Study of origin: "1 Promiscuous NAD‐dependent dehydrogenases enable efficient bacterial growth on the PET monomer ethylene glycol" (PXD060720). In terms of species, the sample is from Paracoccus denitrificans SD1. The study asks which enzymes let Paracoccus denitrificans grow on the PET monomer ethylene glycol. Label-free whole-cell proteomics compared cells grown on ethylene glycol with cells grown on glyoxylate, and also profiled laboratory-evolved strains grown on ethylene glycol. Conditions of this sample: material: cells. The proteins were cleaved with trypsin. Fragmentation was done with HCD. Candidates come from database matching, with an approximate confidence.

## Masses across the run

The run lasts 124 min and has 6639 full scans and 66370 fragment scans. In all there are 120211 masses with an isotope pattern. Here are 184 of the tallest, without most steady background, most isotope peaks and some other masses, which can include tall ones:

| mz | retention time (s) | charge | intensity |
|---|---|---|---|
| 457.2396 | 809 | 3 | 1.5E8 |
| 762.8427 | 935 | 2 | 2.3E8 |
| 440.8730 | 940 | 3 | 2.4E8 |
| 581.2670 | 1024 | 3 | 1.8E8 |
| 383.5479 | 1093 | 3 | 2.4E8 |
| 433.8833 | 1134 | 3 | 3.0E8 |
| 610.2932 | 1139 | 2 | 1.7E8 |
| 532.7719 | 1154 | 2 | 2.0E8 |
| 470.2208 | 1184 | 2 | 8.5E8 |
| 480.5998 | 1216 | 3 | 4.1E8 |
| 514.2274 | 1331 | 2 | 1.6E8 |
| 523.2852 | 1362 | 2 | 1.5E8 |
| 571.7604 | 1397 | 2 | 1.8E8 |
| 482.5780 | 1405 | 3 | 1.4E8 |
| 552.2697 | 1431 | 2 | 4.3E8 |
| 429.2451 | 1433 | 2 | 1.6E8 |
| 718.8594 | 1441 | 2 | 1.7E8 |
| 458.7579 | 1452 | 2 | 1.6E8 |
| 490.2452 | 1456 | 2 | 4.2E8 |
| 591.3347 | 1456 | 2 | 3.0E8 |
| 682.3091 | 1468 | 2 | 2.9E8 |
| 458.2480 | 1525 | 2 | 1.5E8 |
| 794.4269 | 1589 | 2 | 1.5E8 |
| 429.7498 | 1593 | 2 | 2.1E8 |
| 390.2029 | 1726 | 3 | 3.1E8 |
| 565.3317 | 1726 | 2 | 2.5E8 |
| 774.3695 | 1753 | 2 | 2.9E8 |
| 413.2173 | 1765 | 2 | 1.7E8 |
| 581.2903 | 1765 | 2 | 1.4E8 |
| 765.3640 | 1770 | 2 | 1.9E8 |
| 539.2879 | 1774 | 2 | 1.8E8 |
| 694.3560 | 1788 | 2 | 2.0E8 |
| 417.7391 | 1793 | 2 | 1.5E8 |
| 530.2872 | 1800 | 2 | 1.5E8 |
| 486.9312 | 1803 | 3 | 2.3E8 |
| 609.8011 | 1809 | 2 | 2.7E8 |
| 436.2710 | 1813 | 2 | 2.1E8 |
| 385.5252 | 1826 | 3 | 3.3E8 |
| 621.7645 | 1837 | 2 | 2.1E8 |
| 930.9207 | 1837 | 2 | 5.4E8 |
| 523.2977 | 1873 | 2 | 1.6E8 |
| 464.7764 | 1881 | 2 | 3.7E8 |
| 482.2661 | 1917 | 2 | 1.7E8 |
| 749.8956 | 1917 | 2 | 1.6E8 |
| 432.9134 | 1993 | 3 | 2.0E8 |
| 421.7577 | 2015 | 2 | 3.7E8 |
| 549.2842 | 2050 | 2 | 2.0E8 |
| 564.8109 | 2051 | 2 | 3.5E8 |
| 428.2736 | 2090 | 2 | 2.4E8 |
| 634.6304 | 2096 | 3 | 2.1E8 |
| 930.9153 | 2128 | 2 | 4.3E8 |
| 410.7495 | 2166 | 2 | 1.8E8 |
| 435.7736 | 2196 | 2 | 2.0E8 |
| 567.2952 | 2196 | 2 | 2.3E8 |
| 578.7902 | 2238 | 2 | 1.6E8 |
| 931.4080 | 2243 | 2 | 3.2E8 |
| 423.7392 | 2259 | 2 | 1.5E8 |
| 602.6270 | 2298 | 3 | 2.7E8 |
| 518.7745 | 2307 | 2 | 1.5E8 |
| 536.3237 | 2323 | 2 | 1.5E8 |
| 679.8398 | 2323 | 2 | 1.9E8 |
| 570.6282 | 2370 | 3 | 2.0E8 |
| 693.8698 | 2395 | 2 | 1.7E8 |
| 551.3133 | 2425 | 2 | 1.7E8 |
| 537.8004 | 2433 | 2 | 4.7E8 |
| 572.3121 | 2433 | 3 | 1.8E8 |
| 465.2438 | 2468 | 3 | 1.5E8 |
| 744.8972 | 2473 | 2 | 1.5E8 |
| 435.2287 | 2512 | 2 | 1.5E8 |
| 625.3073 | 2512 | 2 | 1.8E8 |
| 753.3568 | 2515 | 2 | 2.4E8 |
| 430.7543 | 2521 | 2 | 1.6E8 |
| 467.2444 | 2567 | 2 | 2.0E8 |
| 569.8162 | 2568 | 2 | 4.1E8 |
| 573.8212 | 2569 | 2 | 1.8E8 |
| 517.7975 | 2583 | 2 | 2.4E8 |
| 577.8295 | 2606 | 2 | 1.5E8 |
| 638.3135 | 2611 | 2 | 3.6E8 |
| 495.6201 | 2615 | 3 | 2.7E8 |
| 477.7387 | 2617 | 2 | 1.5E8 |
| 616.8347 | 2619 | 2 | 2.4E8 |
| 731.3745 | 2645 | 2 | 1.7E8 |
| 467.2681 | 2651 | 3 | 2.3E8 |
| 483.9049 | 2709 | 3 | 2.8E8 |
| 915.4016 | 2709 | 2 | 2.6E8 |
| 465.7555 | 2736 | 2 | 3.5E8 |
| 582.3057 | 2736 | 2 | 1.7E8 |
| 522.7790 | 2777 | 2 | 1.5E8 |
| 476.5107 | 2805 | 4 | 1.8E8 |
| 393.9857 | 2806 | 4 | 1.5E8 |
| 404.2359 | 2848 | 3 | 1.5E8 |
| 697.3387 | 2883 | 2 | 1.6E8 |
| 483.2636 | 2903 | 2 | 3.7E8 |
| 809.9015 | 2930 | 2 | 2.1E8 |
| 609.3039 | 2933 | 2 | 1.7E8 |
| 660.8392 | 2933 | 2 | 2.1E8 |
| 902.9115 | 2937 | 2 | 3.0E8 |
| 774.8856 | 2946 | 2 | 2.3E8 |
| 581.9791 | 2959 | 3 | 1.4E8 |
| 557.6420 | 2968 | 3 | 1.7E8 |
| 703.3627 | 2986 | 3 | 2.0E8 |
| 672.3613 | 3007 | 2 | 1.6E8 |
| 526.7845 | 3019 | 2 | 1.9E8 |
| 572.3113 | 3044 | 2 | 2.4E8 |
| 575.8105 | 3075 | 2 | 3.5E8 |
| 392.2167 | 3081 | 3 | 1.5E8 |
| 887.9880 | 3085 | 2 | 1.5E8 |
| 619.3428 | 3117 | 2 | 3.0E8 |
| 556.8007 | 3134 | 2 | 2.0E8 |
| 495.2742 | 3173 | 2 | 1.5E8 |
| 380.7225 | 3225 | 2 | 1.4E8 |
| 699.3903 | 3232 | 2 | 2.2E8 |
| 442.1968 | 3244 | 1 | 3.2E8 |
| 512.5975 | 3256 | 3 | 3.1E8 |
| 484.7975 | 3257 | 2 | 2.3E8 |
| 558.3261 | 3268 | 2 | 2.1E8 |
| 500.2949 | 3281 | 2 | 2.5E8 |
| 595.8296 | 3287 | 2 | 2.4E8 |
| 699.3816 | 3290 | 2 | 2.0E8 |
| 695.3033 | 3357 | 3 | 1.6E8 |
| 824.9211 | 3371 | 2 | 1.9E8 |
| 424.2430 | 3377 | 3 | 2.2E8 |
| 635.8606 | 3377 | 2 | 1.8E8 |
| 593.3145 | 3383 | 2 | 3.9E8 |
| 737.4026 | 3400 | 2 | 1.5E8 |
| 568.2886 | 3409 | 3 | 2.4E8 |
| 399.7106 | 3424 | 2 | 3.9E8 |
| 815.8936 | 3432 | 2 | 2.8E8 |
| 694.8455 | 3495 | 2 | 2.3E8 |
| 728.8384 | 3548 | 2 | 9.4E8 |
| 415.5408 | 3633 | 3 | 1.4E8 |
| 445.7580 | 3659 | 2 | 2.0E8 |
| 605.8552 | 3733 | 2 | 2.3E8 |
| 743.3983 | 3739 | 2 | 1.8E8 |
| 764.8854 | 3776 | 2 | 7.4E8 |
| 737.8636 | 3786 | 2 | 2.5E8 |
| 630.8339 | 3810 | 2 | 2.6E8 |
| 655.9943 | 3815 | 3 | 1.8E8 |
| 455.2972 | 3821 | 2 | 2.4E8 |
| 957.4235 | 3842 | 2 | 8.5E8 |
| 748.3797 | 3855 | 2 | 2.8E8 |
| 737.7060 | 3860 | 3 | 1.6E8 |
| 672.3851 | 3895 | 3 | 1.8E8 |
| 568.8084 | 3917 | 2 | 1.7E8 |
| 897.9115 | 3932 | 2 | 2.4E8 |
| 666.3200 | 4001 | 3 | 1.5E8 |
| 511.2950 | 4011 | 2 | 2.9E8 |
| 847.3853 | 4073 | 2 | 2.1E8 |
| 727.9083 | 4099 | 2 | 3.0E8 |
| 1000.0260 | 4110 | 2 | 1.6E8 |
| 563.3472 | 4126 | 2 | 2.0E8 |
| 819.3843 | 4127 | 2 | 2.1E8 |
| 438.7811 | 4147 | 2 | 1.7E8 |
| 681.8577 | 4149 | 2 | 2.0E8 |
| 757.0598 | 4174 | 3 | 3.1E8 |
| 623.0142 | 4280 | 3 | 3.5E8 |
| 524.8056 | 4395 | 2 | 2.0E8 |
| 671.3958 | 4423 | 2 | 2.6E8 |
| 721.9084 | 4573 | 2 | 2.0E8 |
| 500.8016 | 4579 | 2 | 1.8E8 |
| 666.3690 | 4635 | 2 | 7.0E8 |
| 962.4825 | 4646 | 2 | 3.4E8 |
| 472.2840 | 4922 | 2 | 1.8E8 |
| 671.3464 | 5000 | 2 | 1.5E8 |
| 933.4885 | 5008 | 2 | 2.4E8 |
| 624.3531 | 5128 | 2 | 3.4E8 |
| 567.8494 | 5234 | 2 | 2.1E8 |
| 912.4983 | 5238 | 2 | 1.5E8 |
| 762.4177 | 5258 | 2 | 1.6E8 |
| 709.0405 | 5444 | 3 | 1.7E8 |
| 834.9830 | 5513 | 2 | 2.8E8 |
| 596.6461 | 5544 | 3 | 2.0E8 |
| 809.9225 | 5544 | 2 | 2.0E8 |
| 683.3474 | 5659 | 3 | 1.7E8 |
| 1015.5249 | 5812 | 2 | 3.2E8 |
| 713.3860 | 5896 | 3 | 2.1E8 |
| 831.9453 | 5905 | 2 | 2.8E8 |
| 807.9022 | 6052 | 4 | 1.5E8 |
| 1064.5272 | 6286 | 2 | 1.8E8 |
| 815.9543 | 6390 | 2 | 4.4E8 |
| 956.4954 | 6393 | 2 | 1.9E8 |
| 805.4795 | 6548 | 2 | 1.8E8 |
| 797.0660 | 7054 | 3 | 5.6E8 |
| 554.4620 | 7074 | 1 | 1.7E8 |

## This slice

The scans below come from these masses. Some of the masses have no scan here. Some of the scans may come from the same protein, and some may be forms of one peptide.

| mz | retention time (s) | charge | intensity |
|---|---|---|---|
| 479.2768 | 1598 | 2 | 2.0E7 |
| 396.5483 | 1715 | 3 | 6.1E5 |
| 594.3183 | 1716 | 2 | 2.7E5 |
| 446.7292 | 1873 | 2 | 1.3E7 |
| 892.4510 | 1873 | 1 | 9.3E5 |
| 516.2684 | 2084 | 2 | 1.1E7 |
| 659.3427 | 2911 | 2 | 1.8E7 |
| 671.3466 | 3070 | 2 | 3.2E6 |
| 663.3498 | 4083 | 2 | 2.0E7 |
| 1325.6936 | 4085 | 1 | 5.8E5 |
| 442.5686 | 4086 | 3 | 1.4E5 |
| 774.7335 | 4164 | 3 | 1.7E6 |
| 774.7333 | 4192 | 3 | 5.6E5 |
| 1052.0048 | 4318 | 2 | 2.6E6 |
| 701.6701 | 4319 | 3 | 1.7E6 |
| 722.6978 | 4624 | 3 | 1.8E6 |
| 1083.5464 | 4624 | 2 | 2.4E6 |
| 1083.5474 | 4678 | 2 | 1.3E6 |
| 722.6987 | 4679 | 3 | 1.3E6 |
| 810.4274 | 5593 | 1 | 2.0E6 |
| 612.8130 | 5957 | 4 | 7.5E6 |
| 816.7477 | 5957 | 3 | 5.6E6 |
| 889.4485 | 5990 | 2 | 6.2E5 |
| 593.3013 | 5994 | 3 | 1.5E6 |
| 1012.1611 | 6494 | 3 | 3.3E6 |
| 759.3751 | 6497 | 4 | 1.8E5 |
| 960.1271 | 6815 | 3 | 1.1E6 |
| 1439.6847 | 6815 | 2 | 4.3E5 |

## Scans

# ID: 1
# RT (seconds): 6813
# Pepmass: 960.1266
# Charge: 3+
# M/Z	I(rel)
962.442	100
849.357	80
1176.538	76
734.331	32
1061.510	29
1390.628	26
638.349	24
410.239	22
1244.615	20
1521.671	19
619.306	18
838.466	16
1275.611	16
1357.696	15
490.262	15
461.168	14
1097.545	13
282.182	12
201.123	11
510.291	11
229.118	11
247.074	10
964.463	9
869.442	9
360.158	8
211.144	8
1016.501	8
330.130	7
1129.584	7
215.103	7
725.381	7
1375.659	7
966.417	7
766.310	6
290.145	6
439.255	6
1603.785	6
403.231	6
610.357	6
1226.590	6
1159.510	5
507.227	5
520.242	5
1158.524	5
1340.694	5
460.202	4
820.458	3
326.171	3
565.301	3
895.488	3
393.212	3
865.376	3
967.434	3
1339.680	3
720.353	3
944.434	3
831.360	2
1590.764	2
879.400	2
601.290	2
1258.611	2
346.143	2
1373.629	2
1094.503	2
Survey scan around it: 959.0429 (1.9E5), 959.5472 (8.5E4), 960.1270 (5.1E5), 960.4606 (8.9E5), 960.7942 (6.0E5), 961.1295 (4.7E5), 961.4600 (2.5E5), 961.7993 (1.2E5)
Leading candidate: VEPLAQSLGSDFLMDVDVLDDESLDR
How sure: high
From: Enoyl-[acyl-carrier-protein] reductase [NADH] (Pden_1651, A1B2K4)
Peak labels:
201.123,a2
211.144,internal PL
215.103,internal DV
229.118,b2
247.074,internal MD
282.182,internal PLA
290.145,y2
326.171,b3
330.130,internal DVD
346.143,internal MDV
360.158,internal LMD
403.231,y3
410.239,internal PLAQ
439.255,b4
461.168,internal MDVD
490.262,y4
507.227,internal DFLM
510.291,b5
601.290,y5-H2O
610.357,a6
619.306,y5
638.349,b6
725.381,b7
734.331,y6
820.458,b8-H2O
838.466,b8
849.357,y7
895.488,b9
944.434,y8-H2O
962.442,y8
1061.510,y9
1097.545,b11
1158.524,y10-H2O
1159.510,y10-NH3
1176.538,y10
1244.615,b12
1275.611,y11
1339.680,b13-H2O
1357.696,b13
1390.628,y12
1521.671,y13

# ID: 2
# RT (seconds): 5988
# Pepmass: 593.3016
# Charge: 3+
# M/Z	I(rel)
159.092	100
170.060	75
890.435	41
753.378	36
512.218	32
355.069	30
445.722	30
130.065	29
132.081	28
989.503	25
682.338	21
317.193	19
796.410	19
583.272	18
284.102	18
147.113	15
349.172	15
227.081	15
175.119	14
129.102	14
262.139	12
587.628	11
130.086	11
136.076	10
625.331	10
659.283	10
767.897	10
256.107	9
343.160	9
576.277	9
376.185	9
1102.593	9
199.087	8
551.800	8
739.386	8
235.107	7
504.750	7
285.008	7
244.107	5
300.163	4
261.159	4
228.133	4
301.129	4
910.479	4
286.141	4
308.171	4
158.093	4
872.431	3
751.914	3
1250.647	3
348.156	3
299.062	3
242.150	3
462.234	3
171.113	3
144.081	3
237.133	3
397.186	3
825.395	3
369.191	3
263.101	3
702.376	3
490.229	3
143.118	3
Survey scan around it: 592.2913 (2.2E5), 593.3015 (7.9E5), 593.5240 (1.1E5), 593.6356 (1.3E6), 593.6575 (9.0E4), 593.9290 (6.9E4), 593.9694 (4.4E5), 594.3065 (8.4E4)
Leading candidate: WGGLDFLVHAVAYSDK
How sure: high
From: Enoyl-[acyl-carrier-protein] reductase [NADH] (Pden_1651, A1B2K4)
Peak labels:
129.102,y1-H2O
130.086,y1-NH3
136.076,Y immonium
143.118,internal GL-CO
147.113,y1
159.092,W immonium
171.113,internal GL
228.133,internal GGL
235.107,internal AY
237.133,internal VH
242.150,internal AVA
244.107,b2
261.159,internal FL
262.139,y2
263.101,internal DF
286.141,internal GLD
301.129,b3
308.171,internal VHA
343.160,internal GGLD
349.172,y3
376.185,internal LDF
445.722,y8(2+)
551.800,y10(2+)
583.272,y5
587.628,prec-NH3(3+)
625.331,y11(2+)
682.338,y6
739.386,y13(2+)
753.378,y7
767.897,y14(2+)
796.410,y15(2+)
872.431,y8-H2O
890.435,y8
989.503,y9
1102.593,y10

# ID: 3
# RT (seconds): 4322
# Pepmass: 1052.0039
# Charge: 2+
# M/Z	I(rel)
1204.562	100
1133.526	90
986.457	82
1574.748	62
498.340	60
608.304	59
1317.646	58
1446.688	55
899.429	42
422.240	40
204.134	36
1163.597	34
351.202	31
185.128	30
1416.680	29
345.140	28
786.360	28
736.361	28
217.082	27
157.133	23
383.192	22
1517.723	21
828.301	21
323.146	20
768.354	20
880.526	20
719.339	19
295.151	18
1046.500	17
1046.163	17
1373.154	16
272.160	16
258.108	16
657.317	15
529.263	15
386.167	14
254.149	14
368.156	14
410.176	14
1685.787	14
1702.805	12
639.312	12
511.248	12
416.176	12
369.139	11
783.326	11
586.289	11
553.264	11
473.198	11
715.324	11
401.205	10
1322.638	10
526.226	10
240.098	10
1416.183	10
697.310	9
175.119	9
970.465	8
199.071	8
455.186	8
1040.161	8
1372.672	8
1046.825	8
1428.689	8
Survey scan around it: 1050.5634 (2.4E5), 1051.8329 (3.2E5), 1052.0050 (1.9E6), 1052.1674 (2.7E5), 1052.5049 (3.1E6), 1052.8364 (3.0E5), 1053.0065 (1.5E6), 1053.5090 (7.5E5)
Leading candidate: ALSEQGAELAFSYQGEAFGK
How sure: high
From: Enoyl-[acyl-carrier-protein] reductase [NADH] (Pden_1651, A1B2K4)
Peak labels:
157.133,a2
185.128,b2
199.071,internal SE-H2O
204.134,y2
217.082,internal SE
240.098,internal EQ-H2O
254.149,b3-H2O
258.108,internal EQ
272.160,b3
345.140,internal SEQ
351.202,y3
383.192,b4-H2O
386.167,internal EQGA
401.205,b4
422.240,y4
511.248,b5-H2O
526.226,internal FSYQ
529.263,b5
608.304,y6
639.312,b7-H2O
657.317,b7
719.339,y7-NH3
736.361,y7
768.354,b8-H2O
786.360,b8
899.429,y8
986.457,y9
1133.526,y10
1317.646,y12
1428.689,y13-H2O
1446.688,y13
1517.723,y14
1574.748,y15
1685.787,y16-NH3
1702.805,y16

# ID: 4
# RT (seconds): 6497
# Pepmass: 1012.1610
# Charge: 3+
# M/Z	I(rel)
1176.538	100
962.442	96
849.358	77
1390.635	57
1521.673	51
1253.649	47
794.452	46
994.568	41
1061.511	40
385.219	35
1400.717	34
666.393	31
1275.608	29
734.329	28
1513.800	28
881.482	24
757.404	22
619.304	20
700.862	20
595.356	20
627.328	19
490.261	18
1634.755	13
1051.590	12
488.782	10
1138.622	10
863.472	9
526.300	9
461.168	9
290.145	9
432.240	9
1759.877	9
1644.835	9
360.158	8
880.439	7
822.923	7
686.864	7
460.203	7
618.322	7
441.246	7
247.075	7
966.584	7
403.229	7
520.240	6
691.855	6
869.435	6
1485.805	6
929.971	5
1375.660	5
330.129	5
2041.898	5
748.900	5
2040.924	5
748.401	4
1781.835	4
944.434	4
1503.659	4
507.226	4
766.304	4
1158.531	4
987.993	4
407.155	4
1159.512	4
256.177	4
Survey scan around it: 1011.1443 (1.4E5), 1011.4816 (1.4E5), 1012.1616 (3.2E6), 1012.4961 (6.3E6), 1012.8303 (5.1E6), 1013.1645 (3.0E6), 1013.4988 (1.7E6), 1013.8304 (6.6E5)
Compared with scan 1, the neutral mass is about 156.10 Da heavier. Recurring here: scan 1's y6, y7, y8, y9, y10, y11, y12 and y13. Moved by the same mass: scan 1's b2 to 385.219 (b3 here), b4 to 595.356 (b5 here), b5 to 666.393 (b6 here), b6 to 794.452 (b7 here), b7 to 881.482 (b8 here).
Leading candidate: RVEPLAQSLGSDFLMDVDVLDDESLDR
How sure: high
From: Enoyl-[acyl-carrier-protein] reductase [NADH] (Pden_1651, A1B2K4)
Peak labels:
247.075,internal MD
256.177,b2
290.145,y2
330.129,internal DVD
360.158,internal LMD
385.219,b3
403.229,y3
407.155,internal GSDF
432.240,b8-H2O(2+)
441.246,b8(2+)
461.168,internal MDVD
488.782,b9-H2O(2+)
490.261,y4
507.226,internal DFLM
526.300,b10(2+)
595.356,b5
618.322,b12-H2O(2+)
619.304,y5
627.328,b12(2+)
666.393,b6
691.855,b13-H2O(2+)
700.862,b13(2+)
734.329,y6
748.401,b14-H2O(2+)
748.900,b14-H2O(2+) isotope
757.404,b14(2+)
794.452,b7
822.923,b15(2+)
849.358,y7
863.472,b8-H2O
880.439,b16(2+)
881.482,b8
929.971,b17(2+)
944.434,y8-H2O
962.442,y8
994.568,b9
1051.590,b10
1061.511,y9
1138.622,b11
1158.531,y10-H2O
1159.512,y10-NH3
1176.538,y10
1253.649,b12
1275.608,y11
1390.635,y12
1400.717,b13
1485.805,a14
1503.659,y13-H2O
1513.800,b14
1521.673,y13
1634.755,y14
1644.835,b15
1759.877,b16
1781.835,y15
2040.924,y18

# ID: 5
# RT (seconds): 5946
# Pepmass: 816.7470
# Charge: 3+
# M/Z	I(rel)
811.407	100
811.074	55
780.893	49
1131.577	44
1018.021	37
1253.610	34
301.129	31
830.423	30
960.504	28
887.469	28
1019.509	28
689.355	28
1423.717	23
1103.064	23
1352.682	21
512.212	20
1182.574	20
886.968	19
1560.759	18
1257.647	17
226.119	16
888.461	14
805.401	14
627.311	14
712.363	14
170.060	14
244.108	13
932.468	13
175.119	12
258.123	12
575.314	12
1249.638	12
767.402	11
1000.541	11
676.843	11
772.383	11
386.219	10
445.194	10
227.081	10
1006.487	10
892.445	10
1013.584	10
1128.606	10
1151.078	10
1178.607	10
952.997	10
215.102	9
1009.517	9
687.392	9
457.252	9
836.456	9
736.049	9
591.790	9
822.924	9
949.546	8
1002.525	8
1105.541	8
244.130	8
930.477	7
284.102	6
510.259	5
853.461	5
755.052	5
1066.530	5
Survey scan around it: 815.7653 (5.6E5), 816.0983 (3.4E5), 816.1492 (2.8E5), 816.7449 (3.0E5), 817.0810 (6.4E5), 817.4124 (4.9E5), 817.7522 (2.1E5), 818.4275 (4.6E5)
Compared with scan 2, the neutral mass is about 670.34 Da heavier. Recurring here: that scan's b2 and b3. Moved by the same mass, divided by the ion's charge: that scan's y3 to 1019.509 (y9 here), y5 to 1253.610 (y11 here), y6 to 1352.682 (y12 here), y7 to 1423.717 (y13 here), y8(2+) to 780.893 (y14(2+) here).
Leading candidate: WGGLDFLVHAVAYSDKNELTGR
How sure: high
From: Enoyl-[acyl-carrier-protein] reductase [NADH] (Pden_1651, A1B2K4)
Peak labels:
175.119,y1
244.108,b2
244.130,internal DK
301.129,b3
510.259,y9(2+)
575.314,y5
591.790,y10(2+)
627.311,y11(2+)
676.843,y12(2+)
689.355,y6
712.363,y13(2+)
772.383,y14-NH3(2+)
780.893,y14(2+)
811.074,prec-NH3(3+)
811.407,prec-NH3(3+) isotope
830.423,y15(2+)
886.968,y16(2+)
887.469,y16(2+) isotope
888.461,b8
960.504,y17(2+)
1018.021,y18(2+)
1019.509,y9
1103.064,y20(2+)
1131.577,y21(2+)
1182.574,y10
1253.610,y11
1352.682,y12
1423.717,y13

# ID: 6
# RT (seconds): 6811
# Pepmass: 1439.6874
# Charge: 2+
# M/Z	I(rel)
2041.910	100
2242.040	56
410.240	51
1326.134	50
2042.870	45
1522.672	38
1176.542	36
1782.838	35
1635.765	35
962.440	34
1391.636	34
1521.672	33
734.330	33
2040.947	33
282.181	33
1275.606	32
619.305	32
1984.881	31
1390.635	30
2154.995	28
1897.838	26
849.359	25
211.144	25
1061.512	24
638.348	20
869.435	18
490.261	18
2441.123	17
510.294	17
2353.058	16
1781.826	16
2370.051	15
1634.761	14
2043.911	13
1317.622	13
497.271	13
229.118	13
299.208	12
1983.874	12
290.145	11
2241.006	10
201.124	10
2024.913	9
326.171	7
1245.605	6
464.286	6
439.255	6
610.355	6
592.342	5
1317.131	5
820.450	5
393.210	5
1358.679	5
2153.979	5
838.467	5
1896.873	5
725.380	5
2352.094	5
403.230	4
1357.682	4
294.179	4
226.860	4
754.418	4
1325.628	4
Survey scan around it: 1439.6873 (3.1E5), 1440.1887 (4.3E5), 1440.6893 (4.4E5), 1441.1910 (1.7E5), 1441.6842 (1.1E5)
The same neutral mass as scan 1, in a different charge state and at about the same time. Recurring here: that scan's y6, y7, y8, y9, y10, y11, y12 and y13.
Leading candidate: VEPLAQSLGSDFLMDVDVLDDESLDR
How sure: high
From: Enoyl-[acyl-carrier-protein] reductase [NADH] (Pden_1651, A1B2K4)
Peak labels:
201.124,a2
211.144,internal PL
229.118,b2
282.181,internal PLA
290.145,y2
326.171,b3
403.230,y3
410.240,internal PLAQ
439.255,b4
490.261,y4
497.271,internal PLAQS
510.294,b5
610.355,a6
619.305,y5
638.348,b6
725.380,b7
734.330,y6
820.450,b8-H2O
838.467,b8
849.359,y7
962.440,y8
1061.512,y9
1176.542,y10
1275.606,y11
1317.131,y24-NH3(2+)
1317.622,y24-NH3(2+) isotope
1325.628,y24(2+)
1357.682,b13
1358.679,b13 isotope
1390.635,y12
1391.636,y12 isotope
1521.672,y13
1522.672,y13 isotope
1634.761,y14
1781.826,y15
1896.873,y16
1983.874,y17
2153.979,y19
2241.006,y20
2242.040,b21-H2O

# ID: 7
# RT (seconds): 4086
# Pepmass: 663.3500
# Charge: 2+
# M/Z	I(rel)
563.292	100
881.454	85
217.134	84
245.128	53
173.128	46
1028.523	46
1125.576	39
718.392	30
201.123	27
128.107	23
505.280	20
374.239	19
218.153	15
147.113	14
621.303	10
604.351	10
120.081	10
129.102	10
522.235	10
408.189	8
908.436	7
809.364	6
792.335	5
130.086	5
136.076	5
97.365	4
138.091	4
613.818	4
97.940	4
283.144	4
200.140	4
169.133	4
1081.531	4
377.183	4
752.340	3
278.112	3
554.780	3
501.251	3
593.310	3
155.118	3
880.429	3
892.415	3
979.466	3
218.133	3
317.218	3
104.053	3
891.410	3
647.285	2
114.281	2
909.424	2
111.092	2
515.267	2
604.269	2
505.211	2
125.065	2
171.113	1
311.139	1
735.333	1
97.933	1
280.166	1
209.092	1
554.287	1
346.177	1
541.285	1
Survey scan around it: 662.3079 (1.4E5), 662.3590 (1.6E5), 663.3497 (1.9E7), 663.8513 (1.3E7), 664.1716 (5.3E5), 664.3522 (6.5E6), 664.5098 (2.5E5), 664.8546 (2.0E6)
Leading candidate: VTPFYNVMGVAK
How sure: high
From: Enoyl-[acyl-carrier-protein] reductase [NADH] (Pden_1651, A1B2K4)
Peak labels:
104.053,M immonium
120.081,F immonium
129.102,y1-H2O
130.086,y1-NH3
136.076,Y immonium
147.113,y1
171.113,internal VA
173.128,a2
200.140,y2-H2O
201.123,b2
217.134,internal PF-CO
218.153,y2
245.128,internal PF
278.112,internal YN
280.166,b3-H2O
283.144,internal FY-CO
311.139,internal FY
317.218,y3
346.177,internal TPF
374.239,y4
377.183,internal YNV
408.189,internal PFY
505.280,y5
522.235,internal PFYN
554.780,y10-NH3(2+)
563.292,y10(2+)
604.351,y6
613.818,y11(2+)
621.303,internal PFYNV
718.392,y7
752.340,internal PFYNVM
881.454,y8
1028.523,y9
1125.576,y10

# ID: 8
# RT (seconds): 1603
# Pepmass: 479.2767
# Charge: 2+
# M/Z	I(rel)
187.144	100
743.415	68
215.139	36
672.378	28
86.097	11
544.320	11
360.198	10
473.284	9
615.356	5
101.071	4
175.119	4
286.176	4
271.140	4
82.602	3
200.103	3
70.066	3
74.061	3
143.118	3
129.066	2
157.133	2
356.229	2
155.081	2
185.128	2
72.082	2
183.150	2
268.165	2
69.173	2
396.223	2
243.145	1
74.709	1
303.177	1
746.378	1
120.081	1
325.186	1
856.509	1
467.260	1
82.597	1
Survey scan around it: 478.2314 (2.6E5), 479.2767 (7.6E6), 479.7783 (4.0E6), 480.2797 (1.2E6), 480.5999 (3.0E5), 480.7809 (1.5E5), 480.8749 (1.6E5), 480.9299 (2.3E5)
Leading candidate: TLAGAAIGGAR
How sure: high
From: Enoyl-[acyl-carrier-protein] reductase [NADH] (Pden_1651, A1B2K4)
Peak labels:
74.061,a1
86.097,L/I immonium
101.071,internal AG-CO
129.066,internal AG
157.133,internal LA-CO
175.119,y1
185.128,internal LA
187.144,a2
200.103,internal AGA
215.139,b2
268.165,b3-H2O
271.140,internal AGAA
286.176,b3
303.177,y3
325.186,b4-H2O
360.198,y4
396.223,b5-H2O
467.260,b6-H2O
473.284,y5
544.320,y6
615.356,y7
672.378,y8
743.415,y9

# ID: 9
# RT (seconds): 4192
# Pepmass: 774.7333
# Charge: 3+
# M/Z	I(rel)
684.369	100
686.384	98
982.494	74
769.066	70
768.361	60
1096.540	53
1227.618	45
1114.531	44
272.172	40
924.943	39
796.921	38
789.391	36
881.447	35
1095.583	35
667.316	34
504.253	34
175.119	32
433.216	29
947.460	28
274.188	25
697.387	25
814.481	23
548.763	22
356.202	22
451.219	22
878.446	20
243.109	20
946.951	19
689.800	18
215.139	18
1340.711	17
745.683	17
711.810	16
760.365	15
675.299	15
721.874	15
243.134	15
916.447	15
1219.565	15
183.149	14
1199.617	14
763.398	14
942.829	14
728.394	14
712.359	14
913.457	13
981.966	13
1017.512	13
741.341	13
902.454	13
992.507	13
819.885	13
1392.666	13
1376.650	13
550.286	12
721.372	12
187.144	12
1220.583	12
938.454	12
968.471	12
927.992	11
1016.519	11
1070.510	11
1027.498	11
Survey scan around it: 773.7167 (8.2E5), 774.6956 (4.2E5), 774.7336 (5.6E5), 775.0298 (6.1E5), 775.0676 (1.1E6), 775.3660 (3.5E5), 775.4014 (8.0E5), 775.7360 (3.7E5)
Leading candidate: RAQPLMTN(deam)GGSIITLTYAGSNR
How sure: fairly high
From: Enoyl-[acyl-carrier-protein] reductase [NADH] (Pden_1651, A1B2K4)
Peak labels:
175.119,y1
187.144,internal IT-CO
215.139,internal IT
356.202,b3
433.216,y4
504.253,y5
548.763,b11-H2O(2+)
667.316,y6
697.387,b6
721.372,b14(2+)
721.874,b14(2+) isotope
768.361,y7
769.066,prec-NH3(3+)
881.447,y8
913.457,b8
982.494,y9
1017.512,b20(2+)
1027.498,b10
1095.583,y10
1114.531,b11
1199.617,a12
1227.618,b12
1340.711,b13

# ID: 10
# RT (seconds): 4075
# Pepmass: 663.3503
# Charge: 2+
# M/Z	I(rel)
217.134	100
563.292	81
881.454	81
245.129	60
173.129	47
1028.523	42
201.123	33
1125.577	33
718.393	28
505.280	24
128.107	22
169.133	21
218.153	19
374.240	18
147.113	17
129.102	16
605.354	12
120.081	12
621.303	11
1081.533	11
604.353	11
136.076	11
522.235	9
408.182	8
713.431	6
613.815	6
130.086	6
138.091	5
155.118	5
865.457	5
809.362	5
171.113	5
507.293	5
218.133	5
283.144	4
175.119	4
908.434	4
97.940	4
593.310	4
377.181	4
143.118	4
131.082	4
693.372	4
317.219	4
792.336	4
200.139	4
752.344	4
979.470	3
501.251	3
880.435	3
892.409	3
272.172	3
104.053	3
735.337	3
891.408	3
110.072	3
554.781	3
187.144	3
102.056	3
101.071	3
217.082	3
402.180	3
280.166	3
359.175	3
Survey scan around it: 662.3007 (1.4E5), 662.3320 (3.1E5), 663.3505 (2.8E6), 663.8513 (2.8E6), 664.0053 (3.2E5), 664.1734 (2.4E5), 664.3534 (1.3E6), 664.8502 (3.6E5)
The same precursor as scan 7 and at about the same time. Shared peaks include that scan's y5, y6, y7, y8, y9, y10, y10(2+) and y11(2+).
Leading candidate: VTPFYNVMGVAK
How sure: high
From: Enoyl-[acyl-carrier-protein] reductase [NADH] (Pden_1651, A1B2K4)
Peak labels:
104.053,M immonium
120.081,F immonium
129.102,y1-H2O
130.086,y1-NH3
136.076,Y immonium
143.118,internal VA-CO
147.113,y1
171.113,internal VA
173.129,a2
200.139,y2-H2O
201.123,b2
217.134,internal PF-CO
245.129,internal PF
280.166,b3-H2O
317.219,y3
359.175,internal MGVA
374.240,y4
377.181,internal YNV
402.180,internal NVMG
505.280,y5
522.235,internal PFYN
554.781,y10-NH3(2+)
563.292,y10(2+)
604.353,y6
613.815,y11(2+)
621.303,internal PFYNV
718.393,y7
752.344,internal PFYNVM
881.454,y8
1028.523,y9
1125.577,y10

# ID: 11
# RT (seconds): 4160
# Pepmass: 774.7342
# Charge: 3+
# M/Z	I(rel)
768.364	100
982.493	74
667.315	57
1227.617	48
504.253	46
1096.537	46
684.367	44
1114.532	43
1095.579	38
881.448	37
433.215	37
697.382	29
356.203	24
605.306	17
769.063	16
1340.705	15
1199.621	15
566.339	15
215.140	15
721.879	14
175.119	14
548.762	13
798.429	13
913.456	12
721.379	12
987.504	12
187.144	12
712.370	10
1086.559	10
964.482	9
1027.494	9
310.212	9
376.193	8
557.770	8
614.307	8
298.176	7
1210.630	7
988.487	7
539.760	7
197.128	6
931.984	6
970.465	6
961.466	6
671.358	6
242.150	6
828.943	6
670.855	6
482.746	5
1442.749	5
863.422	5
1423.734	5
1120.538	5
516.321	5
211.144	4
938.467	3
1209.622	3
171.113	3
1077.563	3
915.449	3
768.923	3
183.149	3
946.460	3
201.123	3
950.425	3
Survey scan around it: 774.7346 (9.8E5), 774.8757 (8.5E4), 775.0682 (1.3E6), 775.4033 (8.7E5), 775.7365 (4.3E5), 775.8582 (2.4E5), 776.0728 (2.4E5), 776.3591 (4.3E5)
Same precursor as scan 9. Recurring here: scan 9's y1, y4, y5, y6, y7, y8, y9 and y10.
Leading candidate: RAQPLMTN(deam)GGSIITLTYAGSNR
How sure: high
From: Enoyl-[acyl-carrier-protein] reductase [NADH] (Pden_1651, A1B2K4)
Peak labels:
175.119,y1
183.149,internal PL-CO
187.144,internal IT-CO
197.128,internal IT-H2O
201.123,internal SI
211.144,internal PL
215.140,internal IT
356.203,b3
376.193,y3
433.215,y4
482.746,y9-H2O(2+)
504.253,y5
548.762,b11-H2O(2+)
557.770,b11(2+)
566.339,b5
605.306,b12-H2O(2+)
614.307,b12(2+)
667.315,y6
670.855,b13(2+)
671.358,b13(2+) isotope
697.382,b6
712.370,b14-H2O(2+)
721.379,b14(2+)
721.879,b14(2+) isotope
768.364,y7
769.063,prec-NH3(3+)
798.429,b7
881.448,y8
913.456,b8
964.482,y9-H2O
982.493,y9
1027.494,b10
1077.563,y10-H2O
1095.579,y10
1114.532,b11
1199.621,a12
1227.617,b12
1340.705,b13
1423.734,b14-H2O

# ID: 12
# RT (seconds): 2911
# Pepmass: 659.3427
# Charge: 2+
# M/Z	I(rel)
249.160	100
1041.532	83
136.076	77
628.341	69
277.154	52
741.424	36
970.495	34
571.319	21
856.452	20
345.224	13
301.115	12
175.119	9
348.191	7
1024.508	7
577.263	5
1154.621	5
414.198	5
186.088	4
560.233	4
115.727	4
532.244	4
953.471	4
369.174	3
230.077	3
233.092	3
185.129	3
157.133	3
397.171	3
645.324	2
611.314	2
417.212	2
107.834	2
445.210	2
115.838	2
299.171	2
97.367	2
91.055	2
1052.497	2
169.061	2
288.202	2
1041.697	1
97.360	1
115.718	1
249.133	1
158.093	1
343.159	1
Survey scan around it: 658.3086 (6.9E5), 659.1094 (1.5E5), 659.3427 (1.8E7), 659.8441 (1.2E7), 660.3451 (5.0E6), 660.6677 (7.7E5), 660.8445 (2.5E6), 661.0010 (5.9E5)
Leading candidate: YLANDLGPEGIR
How sure: high
From: Enoyl-[acyl-carrier-protein] reductase [NADH] (Pden_1651, A1B2K4)
Peak labels:
136.076,Y immonium
157.133,internal LA-CO
158.093,y1-NH3
175.119,y1
185.129,internal LA
186.088,internal AN
230.077,internal ND
249.160,a2
277.154,b2
288.202,y2
299.171,internal LAN
301.115,internal AND
343.159,internal NDL
345.224,y3
348.191,b3
414.198,internal LAND
445.210,b4-NH3
560.233,b5-NH3
571.319,y5
577.263,b5
611.314,y6-NH3
628.341,y6
741.424,y7
856.452,y8
953.471,y9-NH3
970.495,y9
1024.508,y10-NH3
1041.532,y10
1154.621,y11

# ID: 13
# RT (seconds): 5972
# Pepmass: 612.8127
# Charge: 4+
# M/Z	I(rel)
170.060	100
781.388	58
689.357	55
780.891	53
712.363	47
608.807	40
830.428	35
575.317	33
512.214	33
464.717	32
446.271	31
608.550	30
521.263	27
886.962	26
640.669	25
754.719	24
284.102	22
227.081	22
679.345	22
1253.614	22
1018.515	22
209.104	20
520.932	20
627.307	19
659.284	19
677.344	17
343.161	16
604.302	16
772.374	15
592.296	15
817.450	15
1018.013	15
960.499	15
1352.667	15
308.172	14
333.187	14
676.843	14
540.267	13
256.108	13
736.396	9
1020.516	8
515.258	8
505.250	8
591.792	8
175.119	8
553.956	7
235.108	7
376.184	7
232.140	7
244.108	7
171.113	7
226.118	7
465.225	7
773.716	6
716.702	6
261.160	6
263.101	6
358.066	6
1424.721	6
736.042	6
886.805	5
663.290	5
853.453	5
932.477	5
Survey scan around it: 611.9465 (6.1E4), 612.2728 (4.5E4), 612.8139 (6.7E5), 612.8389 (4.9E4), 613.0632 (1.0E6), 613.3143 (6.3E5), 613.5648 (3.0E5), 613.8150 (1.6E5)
Same neutral mass as scan 5, at another charge and at about the same time. The peaks in common include scan 5's y12, y12(2+), y13(2+), y14(2+), y15(2+), y16(2+), y17(2+) and y18(2+).
Leading candidate: WGGLDFLVHAVAYSDKNELTGR
How sure: high
From: Enoyl-[acyl-carrier-protein] reductase [NADH] (Pden_1651, A1B2K4)
Peak labels:
171.113,internal GL
175.119,y1
209.104,internal HA
232.140,y2
235.108,internal AY
244.108,b2
261.160,internal FL
263.101,internal DF
308.172,internal VHA
333.187,y3
343.161,internal GGLD
376.184,internal LDF
446.271,y4
520.932,y14(3+)
521.263,y14(3+) isotope
553.956,y15(3+)
575.317,y5
591.792,y10(2+)
608.550,prec-NH3(4+)
627.307,y11(2+)
640.669,y17(3+)
676.843,y12(2+)
677.344,y12(2+) isotope
689.357,y6
712.363,y13(2+)
716.702,y19(3+)
754.719,y21(3+)
772.374,y14-NH3(2+)
780.891,y14(2+)
781.388,y14(2+) isotope
817.450,y7
830.428,y15(2+)
886.962,y16(2+)
932.477,y8
960.499,y17(2+)
1018.013,y18(2+)
1018.515,y18(2+) isotope
1253.614,y11
1352.667,y12

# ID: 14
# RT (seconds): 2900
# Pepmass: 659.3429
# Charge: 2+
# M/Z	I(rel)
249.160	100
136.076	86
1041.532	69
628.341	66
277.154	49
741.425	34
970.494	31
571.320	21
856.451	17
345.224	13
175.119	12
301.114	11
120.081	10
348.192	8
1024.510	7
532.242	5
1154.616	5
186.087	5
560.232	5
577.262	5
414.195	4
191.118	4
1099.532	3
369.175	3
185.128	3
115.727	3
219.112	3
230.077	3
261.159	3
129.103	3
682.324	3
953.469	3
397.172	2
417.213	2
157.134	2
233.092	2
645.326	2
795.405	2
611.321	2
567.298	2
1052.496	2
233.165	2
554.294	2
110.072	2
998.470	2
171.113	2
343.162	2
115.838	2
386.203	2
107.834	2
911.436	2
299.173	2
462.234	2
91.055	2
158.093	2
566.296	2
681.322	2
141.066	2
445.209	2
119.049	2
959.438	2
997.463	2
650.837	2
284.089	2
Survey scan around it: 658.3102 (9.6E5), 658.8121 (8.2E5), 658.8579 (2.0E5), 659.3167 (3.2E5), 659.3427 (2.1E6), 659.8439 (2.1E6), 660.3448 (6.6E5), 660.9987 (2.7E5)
Same precursor as scan 12 and at about the same time. Shared peaks include scan 12's y3, y5, y6, y7, y8, y9, y10 and y11.
Leading candidate: YLANDLGPEGIR
How sure: high
From: Enoyl-[acyl-carrier-protein] reductase [NADH] (Pden_1651, A1B2K4)
Peak labels:
136.076,Y immonium
157.134,internal LA-CO
158.093,y1-NH3
171.113,internal LG
175.119,y1
185.128,internal LA
186.087,internal AN
230.077,internal ND
249.160,a2
277.154,b2
299.173,internal LAN
301.114,internal AND
343.162,internal NDL
345.224,y3
348.192,b3
414.195,internal LAND
445.209,b4-NH3
462.234,b4
554.294,y5-NH3
560.232,b5-NH3
571.320,y5
577.262,b5
628.341,y6
741.425,y7
856.451,y8
953.469,y9-NH3
970.494,y9
1024.510,y10-NH3
1041.532,y10
1154.616,y11

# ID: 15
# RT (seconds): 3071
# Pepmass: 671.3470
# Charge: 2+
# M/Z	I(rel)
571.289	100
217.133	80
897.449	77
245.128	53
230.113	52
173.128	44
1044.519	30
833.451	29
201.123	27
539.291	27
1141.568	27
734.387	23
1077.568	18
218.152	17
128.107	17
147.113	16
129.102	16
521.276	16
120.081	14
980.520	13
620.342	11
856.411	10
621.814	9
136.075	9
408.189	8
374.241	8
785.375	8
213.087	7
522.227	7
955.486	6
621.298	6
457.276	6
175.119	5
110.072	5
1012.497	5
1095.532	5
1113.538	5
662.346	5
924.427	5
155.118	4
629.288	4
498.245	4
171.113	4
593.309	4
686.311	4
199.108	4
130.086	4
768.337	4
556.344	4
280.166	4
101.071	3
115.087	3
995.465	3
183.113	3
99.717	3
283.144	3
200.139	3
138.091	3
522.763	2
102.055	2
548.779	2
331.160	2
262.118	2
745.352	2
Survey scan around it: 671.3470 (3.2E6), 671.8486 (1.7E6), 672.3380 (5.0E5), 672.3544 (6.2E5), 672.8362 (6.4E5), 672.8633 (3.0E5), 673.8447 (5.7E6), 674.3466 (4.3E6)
Against scan 10, this peptide measures about 15.99 Da heavier. The peaks in common include that scan's b2, y1 and y4. Shifted by that mass: scan 10's y5 to 521.276, y6 to 620.342, y7 to 734.387, y8 to 897.449, y9 to 1044.519.
Leading candidate: VTPFYNVM(ox)GVAK
How sure: high
From: Enoyl-[acyl-carrier-protein] reductase [NADH] (Pden_1651, A1B2K4)
Peak labels:
120.081,F immonium
129.102,y1-H2O
130.086,y1-NH3
136.075,Y immonium
147.113,y1
171.113,internal VA
173.128,a2
183.113,b2-H2O
199.108,internal TP
200.139,y2-H2O
201.123,b2
217.133,internal PF-CO
218.152,y2
245.128,internal PF
280.166,b3-H2O
374.241,y4
408.189,internal PFY
457.276,y5-CH4SO
521.276,y5
522.763,y9(2+)
539.291,y10-CH4SO(2+)
556.344,y6-CH4SO
571.289,y10(2+)
620.342,y6
621.814,y11(2+)
662.346,prec-H2O(2+)
734.387,y7
768.337,internal PFYNVM(ox)
833.451,y8-CH4SO
897.449,y8
980.520,y9-CH4SO
1044.519,y9
1077.568,y10-CH4SO
1141.568,y10

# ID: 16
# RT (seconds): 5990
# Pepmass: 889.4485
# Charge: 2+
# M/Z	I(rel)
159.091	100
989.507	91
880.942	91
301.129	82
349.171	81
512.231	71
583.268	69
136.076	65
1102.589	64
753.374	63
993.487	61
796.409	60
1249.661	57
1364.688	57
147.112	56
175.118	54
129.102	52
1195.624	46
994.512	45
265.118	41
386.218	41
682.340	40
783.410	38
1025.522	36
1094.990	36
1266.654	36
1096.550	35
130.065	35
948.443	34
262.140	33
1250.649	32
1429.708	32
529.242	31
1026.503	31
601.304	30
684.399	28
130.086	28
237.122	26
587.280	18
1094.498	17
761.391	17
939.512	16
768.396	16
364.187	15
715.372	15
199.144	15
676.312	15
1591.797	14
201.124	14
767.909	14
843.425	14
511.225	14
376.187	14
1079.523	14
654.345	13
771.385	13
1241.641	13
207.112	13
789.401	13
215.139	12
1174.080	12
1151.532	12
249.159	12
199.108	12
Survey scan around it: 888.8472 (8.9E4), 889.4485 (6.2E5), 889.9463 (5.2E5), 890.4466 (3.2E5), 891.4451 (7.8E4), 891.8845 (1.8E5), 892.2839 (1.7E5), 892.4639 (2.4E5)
The same neutral mass as scan 2, at another charge and at about the same time. Shared peaks include that scan's y3, y5, y6, y7, y9, y10, y14(2+) and y15(2+).
Leading candidate: WGGLDFLVHAVAYSDK
How sure: high
From: Enoyl-[acyl-carrier-protein] reductase [NADH] (Pden_1651, A1B2K4)
Peak labels:
129.102,y1-H2O
130.086,y1-NH3
136.076,Y immonium
147.112,y1
159.091,W immonium
262.140,y2
301.129,b3
349.171,y3
376.187,internal LDF
511.225,b5-H2O
512.231,y4
529.242,b5
583.268,y5
676.312,b6
682.340,y6
715.372,b13(2+)
753.374,y7
767.909,y14(2+)
771.385,b7-H2O
789.401,b7
796.409,y15(2+)
880.942,prec-NH3(2+)
989.507,y9
1025.522,b9
1096.550,b10
1102.589,y10
1195.624,b11
1249.661,y11
1266.654,b12
1364.688,y12
1429.708,b13
1591.797,y15

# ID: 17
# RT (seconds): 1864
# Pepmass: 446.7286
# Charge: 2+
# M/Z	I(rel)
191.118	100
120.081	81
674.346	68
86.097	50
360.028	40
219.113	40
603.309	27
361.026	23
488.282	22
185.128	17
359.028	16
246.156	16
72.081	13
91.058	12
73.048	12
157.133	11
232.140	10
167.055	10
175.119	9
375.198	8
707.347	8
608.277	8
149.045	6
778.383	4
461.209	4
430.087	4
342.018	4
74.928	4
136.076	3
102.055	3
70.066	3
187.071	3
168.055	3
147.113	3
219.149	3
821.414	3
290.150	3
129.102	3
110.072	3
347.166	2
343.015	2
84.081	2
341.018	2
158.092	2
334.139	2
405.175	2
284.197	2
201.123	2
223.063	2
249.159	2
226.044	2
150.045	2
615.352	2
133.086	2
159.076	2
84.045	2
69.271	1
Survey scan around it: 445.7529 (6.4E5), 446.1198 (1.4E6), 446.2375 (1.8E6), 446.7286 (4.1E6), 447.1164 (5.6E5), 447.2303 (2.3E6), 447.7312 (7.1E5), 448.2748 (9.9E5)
Leading candidate: AFADIEAR
How sure: high
From: Enoyl-[acyl-carrier-protein] reductase [NADH] (Pden_1651, A1B2K4)
Peak labels:
84.045,E-H2O immonium
86.097,L/I immonium
102.055,E immonium
120.081,F immonium
158.092,y1-NH3
159.076,internal AD-CO
175.119,y1
187.071,internal AD
191.118,a2
219.113,b2
246.156,y2
290.150,b3
334.139,internal FAD
375.198,y3
405.175,b4
488.282,y4
603.309,y5
674.346,y6
821.414,y7

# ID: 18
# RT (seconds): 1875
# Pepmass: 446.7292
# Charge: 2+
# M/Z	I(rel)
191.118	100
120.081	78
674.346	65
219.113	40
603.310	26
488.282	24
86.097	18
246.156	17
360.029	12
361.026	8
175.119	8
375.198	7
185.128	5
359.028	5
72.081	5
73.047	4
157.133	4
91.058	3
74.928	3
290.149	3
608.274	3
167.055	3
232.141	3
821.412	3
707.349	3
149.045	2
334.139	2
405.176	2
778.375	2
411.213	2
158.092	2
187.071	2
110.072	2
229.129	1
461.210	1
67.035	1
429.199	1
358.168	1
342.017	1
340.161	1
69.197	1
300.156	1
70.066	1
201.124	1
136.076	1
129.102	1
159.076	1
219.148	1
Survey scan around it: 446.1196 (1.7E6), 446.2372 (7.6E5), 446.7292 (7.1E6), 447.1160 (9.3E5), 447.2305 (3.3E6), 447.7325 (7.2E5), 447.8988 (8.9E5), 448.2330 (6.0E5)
The same precursor as scan 17 and at about the same time. Recurring here: that scan's b4, y1, y2, y3, y4, y5, y6 and y7.
Leading candidate: AFADIEAR
How sure: high
From: Enoyl-[acyl-carrier-protein] reductase [NADH] (Pden_1651, A1B2K4)
Peak labels:
86.097,L/I immonium
120.081,F immonium
158.092,y1-NH3
159.076,internal AD-CO
175.119,y1
187.071,internal AD
191.118,a2
219.113,b2
229.129,y2-NH3
246.156,y2
290.149,b3
300.156,internal ADI
334.139,internal FAD
358.168,y3-NH3
375.198,y3
405.176,b4
411.213,y7(2+)
429.199,internal ADIE
488.282,y4
603.310,y5
674.346,y6
821.412,y7

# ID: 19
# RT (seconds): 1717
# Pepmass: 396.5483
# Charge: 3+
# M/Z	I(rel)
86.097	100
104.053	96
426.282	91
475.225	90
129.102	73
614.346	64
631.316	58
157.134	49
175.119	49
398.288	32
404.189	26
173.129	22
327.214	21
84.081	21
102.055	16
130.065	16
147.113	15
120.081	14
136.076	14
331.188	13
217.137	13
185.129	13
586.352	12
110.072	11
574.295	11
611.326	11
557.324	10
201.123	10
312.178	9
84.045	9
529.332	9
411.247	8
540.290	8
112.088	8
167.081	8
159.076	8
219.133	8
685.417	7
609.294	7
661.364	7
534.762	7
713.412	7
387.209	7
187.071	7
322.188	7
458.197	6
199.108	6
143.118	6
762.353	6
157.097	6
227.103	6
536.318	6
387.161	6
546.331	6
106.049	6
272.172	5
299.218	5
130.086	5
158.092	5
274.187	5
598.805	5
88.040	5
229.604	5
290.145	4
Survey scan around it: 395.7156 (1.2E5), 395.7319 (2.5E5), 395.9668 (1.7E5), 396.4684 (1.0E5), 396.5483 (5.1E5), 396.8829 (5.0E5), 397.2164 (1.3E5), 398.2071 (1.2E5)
Leading candidate: RGLVMGVANDR
How sure: high
From: Enoyl-[acyl-carrier-protein] reductase [NADH] (Pden_1651, A1B2K4)
Peak labels:
86.097,L/I immonium
88.040,D immonium
104.053,M immonium
112.088,R-NH3 immonium
129.102,internal GV-CO
157.097,internal GV
158.092,y1-NH3
175.119,y1
229.604,y4-NH3(2+)
290.145,y2
299.218,a3
327.214,b3
387.161,y3-NH3
387.209,internal VMGV
398.288,a4
404.189,y3
426.282,b4
458.197,y4-NH3
475.225,y4
529.332,a5
557.324,b5
574.295,y5
586.352,a6
614.346,b6
631.316,y6
685.417,a7
713.412,b7
762.353,y7

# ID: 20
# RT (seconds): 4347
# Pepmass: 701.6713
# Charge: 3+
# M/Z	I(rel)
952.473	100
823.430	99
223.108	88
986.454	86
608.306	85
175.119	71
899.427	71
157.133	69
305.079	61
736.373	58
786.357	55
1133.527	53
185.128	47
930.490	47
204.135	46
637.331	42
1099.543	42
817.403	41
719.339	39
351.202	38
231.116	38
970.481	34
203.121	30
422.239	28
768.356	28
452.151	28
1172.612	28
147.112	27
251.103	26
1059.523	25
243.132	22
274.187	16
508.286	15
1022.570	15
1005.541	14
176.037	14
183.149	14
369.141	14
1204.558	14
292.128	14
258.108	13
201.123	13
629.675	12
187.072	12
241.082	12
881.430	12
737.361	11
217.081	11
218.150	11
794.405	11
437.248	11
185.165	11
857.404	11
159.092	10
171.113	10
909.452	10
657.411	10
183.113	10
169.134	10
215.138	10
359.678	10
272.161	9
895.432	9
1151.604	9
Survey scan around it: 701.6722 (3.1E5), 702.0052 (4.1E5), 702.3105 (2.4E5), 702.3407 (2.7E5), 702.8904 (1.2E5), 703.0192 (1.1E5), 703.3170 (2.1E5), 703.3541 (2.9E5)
Same neutral mass as scan 3, in a different charge state and at about the same time. Shared peaks include scan 3's y2, y3, y4, y6, y7, y8, y9 and y10.
Leading candidate: ALSEQGAELAFSYQGEAFGK
How sure: high
From: Enoyl-[acyl-carrier-protein] reductase [NADH] (Pden_1651, A1B2K4)
Peak labels:
147.112,y1
157.133,a2
183.113,internal LS-H2O
185.128,b2
187.072,internal GE
201.123,internal LS
204.135,y2
215.138,internal EL-CO
217.081,internal SE
223.108,internal SY-CO
243.132,internal EL
251.103,internal SY
258.108,internal EQ
272.161,b3
292.128,internal YQ
351.202,y3
359.678,y7-H2O(2+)
422.239,y4
608.306,y6
719.339,y7-NH3
736.373,y7
768.356,b8-H2O
786.357,b8
881.430,b9-H2O
899.427,y8
952.473,b10-H2O
970.481,b10
986.454,y9
1099.543,b11-H2O
1133.527,y10
1204.558,y11

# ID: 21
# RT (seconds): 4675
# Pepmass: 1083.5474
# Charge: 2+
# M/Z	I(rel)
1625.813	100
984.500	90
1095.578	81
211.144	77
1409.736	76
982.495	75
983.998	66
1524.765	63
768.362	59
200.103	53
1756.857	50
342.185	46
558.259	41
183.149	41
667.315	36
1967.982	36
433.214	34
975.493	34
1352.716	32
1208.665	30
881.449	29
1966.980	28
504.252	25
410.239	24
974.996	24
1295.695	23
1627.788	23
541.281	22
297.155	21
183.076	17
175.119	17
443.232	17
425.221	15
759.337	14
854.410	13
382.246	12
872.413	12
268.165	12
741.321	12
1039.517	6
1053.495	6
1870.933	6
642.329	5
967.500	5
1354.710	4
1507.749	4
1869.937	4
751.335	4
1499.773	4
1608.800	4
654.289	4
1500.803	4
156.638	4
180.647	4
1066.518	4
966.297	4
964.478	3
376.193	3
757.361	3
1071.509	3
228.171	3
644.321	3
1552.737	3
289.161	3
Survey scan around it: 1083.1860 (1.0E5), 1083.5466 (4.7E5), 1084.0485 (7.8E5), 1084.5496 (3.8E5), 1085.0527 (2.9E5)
Against scan 9, this peptide measures about 156.10 Da lighter. Recurring here: that scan's y1, y4, y5, y6, y7, y8, y9 and y10. Moved by the same mass: that scan's b3 to 200.103 (b2 here), b6 to 541.281 (b5 here), b8 to 757.361 (b7 here), b12 to 1071.509 (b11 here).
Leading candidate: AQPLMTN(deam)GGSIITLTYAGSNR
How sure: high
From: Enoyl-[acyl-carrier-protein] reductase [NADH] (Pden_1651, A1B2K4)
Peak labels:
175.119,y1
183.076,b2-NH3
183.149,internal PL-CO
200.103,b2
211.144,internal PL
289.161,y2
297.155,b3
342.185,internal PLM
376.193,y3
382.246,a4
410.239,b4
433.214,y4
443.232,internal PLMT
504.252,y5
541.281,b5
558.259,internal PLMTN(deam)
642.329,b6
667.315,y6
751.335,y7-NH3
757.361,b7
768.362,y7
881.449,y8
964.478,y9-H2O
974.996,y19-H2O(2+)
975.493,y19-NH3(2+)
982.495,y9
983.998,y19(2+)
984.500,y19(2+) isotope
1039.517,y20-NH3(2+)
1053.495,b11-H2O
1071.509,b11
1095.578,y10
1208.665,y11
1295.695,y12
1352.716,y13
1409.736,y14
1499.773,b15
1507.749,y15-NH3
1524.765,y15
1625.813,y16
1756.857,y17
1869.937,y18
1870.933,y18 isotope
1966.980,y19
1967.982,y19 isotope

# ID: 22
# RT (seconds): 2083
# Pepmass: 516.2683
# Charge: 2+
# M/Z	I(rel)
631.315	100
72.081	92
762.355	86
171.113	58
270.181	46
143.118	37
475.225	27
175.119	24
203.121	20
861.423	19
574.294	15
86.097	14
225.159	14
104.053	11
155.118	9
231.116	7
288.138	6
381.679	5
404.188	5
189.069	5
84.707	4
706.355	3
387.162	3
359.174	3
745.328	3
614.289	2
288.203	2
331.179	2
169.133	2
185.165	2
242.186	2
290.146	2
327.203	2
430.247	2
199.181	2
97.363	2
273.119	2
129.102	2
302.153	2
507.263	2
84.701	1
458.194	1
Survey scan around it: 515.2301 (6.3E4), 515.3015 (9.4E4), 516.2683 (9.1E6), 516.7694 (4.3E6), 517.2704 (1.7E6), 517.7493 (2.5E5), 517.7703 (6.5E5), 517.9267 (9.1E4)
Compared with scan 19, the neutral mass is about 156.10 Da lighter. Shared peaks include that scan's y1, y2, y3, y4, y5, y6 and y7. Shifted by that mass: scan 19's b3 to 171.113 (b2 here), b4 to 270.181 (b3 here).
Leading candidate: GLVMGVANDR
How sure: high
From: Enoyl-[acyl-carrier-protein] reductase [NADH] (Pden_1651, A1B2K4)
Peak labels:
72.081,V immonium
86.097,L/I immonium
104.053,M immonium
143.118,a2
171.113,b2
175.119,y1
189.069,internal MG
203.121,internal VM-CO
231.116,internal VM
242.186,a3
270.181,b3
273.119,y2-NH3
288.138,internal VMG
290.146,y2
359.174,internal MGVA
381.679,y7(2+)
387.162,y3-NH3
404.188,y3
475.225,y4
507.263,prec-H2O(2+)
574.294,y5
614.289,y6-NH3
631.315,y6
745.328,y7-NH3
762.355,y7
861.423,y8

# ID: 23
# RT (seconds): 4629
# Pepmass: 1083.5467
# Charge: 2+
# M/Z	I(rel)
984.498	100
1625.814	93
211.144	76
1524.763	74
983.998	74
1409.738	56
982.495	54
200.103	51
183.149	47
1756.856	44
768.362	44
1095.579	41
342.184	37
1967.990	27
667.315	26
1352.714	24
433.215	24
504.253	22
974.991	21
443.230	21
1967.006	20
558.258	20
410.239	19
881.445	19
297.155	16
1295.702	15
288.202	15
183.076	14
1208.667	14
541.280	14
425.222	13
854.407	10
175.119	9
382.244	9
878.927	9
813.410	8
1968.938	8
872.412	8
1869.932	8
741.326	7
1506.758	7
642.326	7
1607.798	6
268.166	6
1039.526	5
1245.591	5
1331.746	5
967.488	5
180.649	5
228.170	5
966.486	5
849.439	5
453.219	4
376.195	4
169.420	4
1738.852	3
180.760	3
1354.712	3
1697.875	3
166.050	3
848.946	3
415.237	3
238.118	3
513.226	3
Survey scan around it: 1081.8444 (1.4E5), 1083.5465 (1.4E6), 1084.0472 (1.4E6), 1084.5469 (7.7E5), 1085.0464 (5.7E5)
Same precursor as scan 21. Recurring here: that scan's y13, y14, y15, y16, y17, y18, y19 and y19(2+).
Leading candidate: AQPLMTN(deam)GGSIITLTYAGSNR
How sure: high
From: Enoyl-[acyl-carrier-protein] reductase [NADH] (Pden_1651, A1B2K4)
Peak labels:
175.119,y1
183.076,b2-NH3
183.149,internal PL-CO
200.103,b2
211.144,internal PL
297.155,b3
342.184,internal PLM
376.195,y3
382.244,a4
410.239,b4
433.215,y4
443.230,internal PLMT
504.253,y5
541.280,b5
558.258,internal PLMTN(deam)
642.326,b6
667.315,y6
768.362,y7
813.410,y16(2+)
878.927,y17(2+)
881.445,y8
974.991,y19-H2O(2+)
982.495,y9
983.998,y19(2+)
984.498,y19(2+) isotope
1095.579,y10
1208.667,y11
1295.702,y12
1352.714,y13
1409.738,y14
1506.758,y15-H2O
1524.763,y15
1607.798,y16-H2O
1625.814,y16
1738.852,y17-H2O
1756.856,y17
1869.932,y18
1967.006,y19

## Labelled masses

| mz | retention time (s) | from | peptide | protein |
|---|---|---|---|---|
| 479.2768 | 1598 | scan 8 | TLAGAAIGGAR | Enoyl-[acyl-carrier-protein] reductase [NADH] (A1B2K4) |
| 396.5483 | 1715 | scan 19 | RGLVMGVANDR | Enoyl-[acyl-carrier-protein] reductase [NADH] (A1B2K4) |
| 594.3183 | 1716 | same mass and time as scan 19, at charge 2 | RGLVMGVANDR | Enoyl-[acyl-carrier-protein] reductase [NADH] (A1B2K4) |
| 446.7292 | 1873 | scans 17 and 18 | AFADIEAR | Enoyl-[acyl-carrier-protein] reductase [NADH] (A1B2K4) |
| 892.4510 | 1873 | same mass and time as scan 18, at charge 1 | AFADIEAR | Enoyl-[acyl-carrier-protein] reductase [NADH] (A1B2K4) |
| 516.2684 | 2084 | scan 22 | GLVMGVANDR | Enoyl-[acyl-carrier-protein] reductase [NADH] (A1B2K4) |
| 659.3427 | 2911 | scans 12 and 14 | YLANDLGPEGIR | Enoyl-[acyl-carrier-protein] reductase [NADH] (A1B2K4) |
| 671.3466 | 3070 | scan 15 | VTPFYNVM(ox)GVAK | Enoyl-[acyl-carrier-protein] reductase [NADH] (A1B2K4) |
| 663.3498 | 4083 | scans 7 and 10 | VTPFYNVMGVAK | Enoyl-[acyl-carrier-protein] reductase [NADH] (A1B2K4) |
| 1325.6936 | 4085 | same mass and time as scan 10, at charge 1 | VTPFYNVMGVAK | Enoyl-[acyl-carrier-protein] reductase [NADH] (A1B2K4) |
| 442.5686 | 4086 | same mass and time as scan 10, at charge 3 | VTPFYNVMGVAK | Enoyl-[acyl-carrier-protein] reductase [NADH] (A1B2K4) |
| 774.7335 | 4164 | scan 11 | RAQPLMTN(deam)GGSIITLTYAGSNR | Enoyl-[acyl-carrier-protein] reductase [NADH] (A1B2K4) |
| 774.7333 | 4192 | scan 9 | RAQPLMTN(deam)GGSIITLTYAGSNR | Enoyl-[acyl-carrier-protein] reductase [NADH] (A1B2K4) |
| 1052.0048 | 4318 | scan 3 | ALSEQGAELAFSYQGEAFGK | Enoyl-[acyl-carrier-protein] reductase [NADH] (A1B2K4) |
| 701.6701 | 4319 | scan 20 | ALSEQGAELAFSYQGEAFGK | Enoyl-[acyl-carrier-protein] reductase [NADH] (A1B2K4) |
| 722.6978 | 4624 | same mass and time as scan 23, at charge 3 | AQPLMTN(deam)GGSIITLTYAGSNR | Enoyl-[acyl-carrier-protein] reductase [NADH] (A1B2K4) |
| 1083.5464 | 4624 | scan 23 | AQPLMTN(deam)GGSIITLTYAGSNR | Enoyl-[acyl-carrier-protein] reductase [NADH] (A1B2K4) |
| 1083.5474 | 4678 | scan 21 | AQPLMTN(deam)GGSIITLTYAGSNR | Enoyl-[acyl-carrier-protein] reductase [NADH] (A1B2K4) |
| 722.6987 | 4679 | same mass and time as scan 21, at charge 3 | AQPLMTN(deam)GGSIITLTYAGSNR | Enoyl-[acyl-carrier-protein] reductase [NADH] (A1B2K4) |
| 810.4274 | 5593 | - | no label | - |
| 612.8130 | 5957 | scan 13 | WGGLDFLVHAVAYSDKNELTGR | Enoyl-[acyl-carrier-protein] reductase [NADH] (A1B2K4) |
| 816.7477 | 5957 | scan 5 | WGGLDFLVHAVAYSDKNELTGR | Enoyl-[acyl-carrier-protein] reductase [NADH] (A1B2K4) |
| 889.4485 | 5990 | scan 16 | WGGLDFLVHAVAYSDK | Enoyl-[acyl-carrier-protein] reductase [NADH] (A1B2K4) |
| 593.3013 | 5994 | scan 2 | WGGLDFLVHAVAYSDK | Enoyl-[acyl-carrier-protein] reductase [NADH] (A1B2K4) |
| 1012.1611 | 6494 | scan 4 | RVEPLAQSLGSDFLMDVDVLDDESLDR | Enoyl-[acyl-carrier-protein] reductase [NADH] (A1B2K4) |
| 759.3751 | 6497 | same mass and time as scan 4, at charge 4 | RVEPLAQSLGSDFLMDVDVLDDESLDR | Enoyl-[acyl-carrier-protein] reductase [NADH] (A1B2K4) |
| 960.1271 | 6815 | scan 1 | VEPLAQSLGSDFLMDVDVLDDESLDR | Enoyl-[acyl-carrier-protein] reductase [NADH] (A1B2K4) |
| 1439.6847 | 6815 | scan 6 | VEPLAQSLGSDFLMDVDVLDDESLDR | Enoyl-[acyl-carrier-protein] reductase [NADH] (A1B2K4) |

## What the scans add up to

- Scans 1, 2, 3, 4, 5, 6, 7, 8, 9, 10, 11, 12, 13, 14, 15, 16, 17, 18, 19, 20, 21, 22 and 23: 13 peptides of Enoyl-[acyl-carrier-protein] reductase [NADH] (Pden_1651, A1B2K4). These scans cover residues 9-19, 28-104, 130-163, 172-183 and 194-204 of its 262 residues.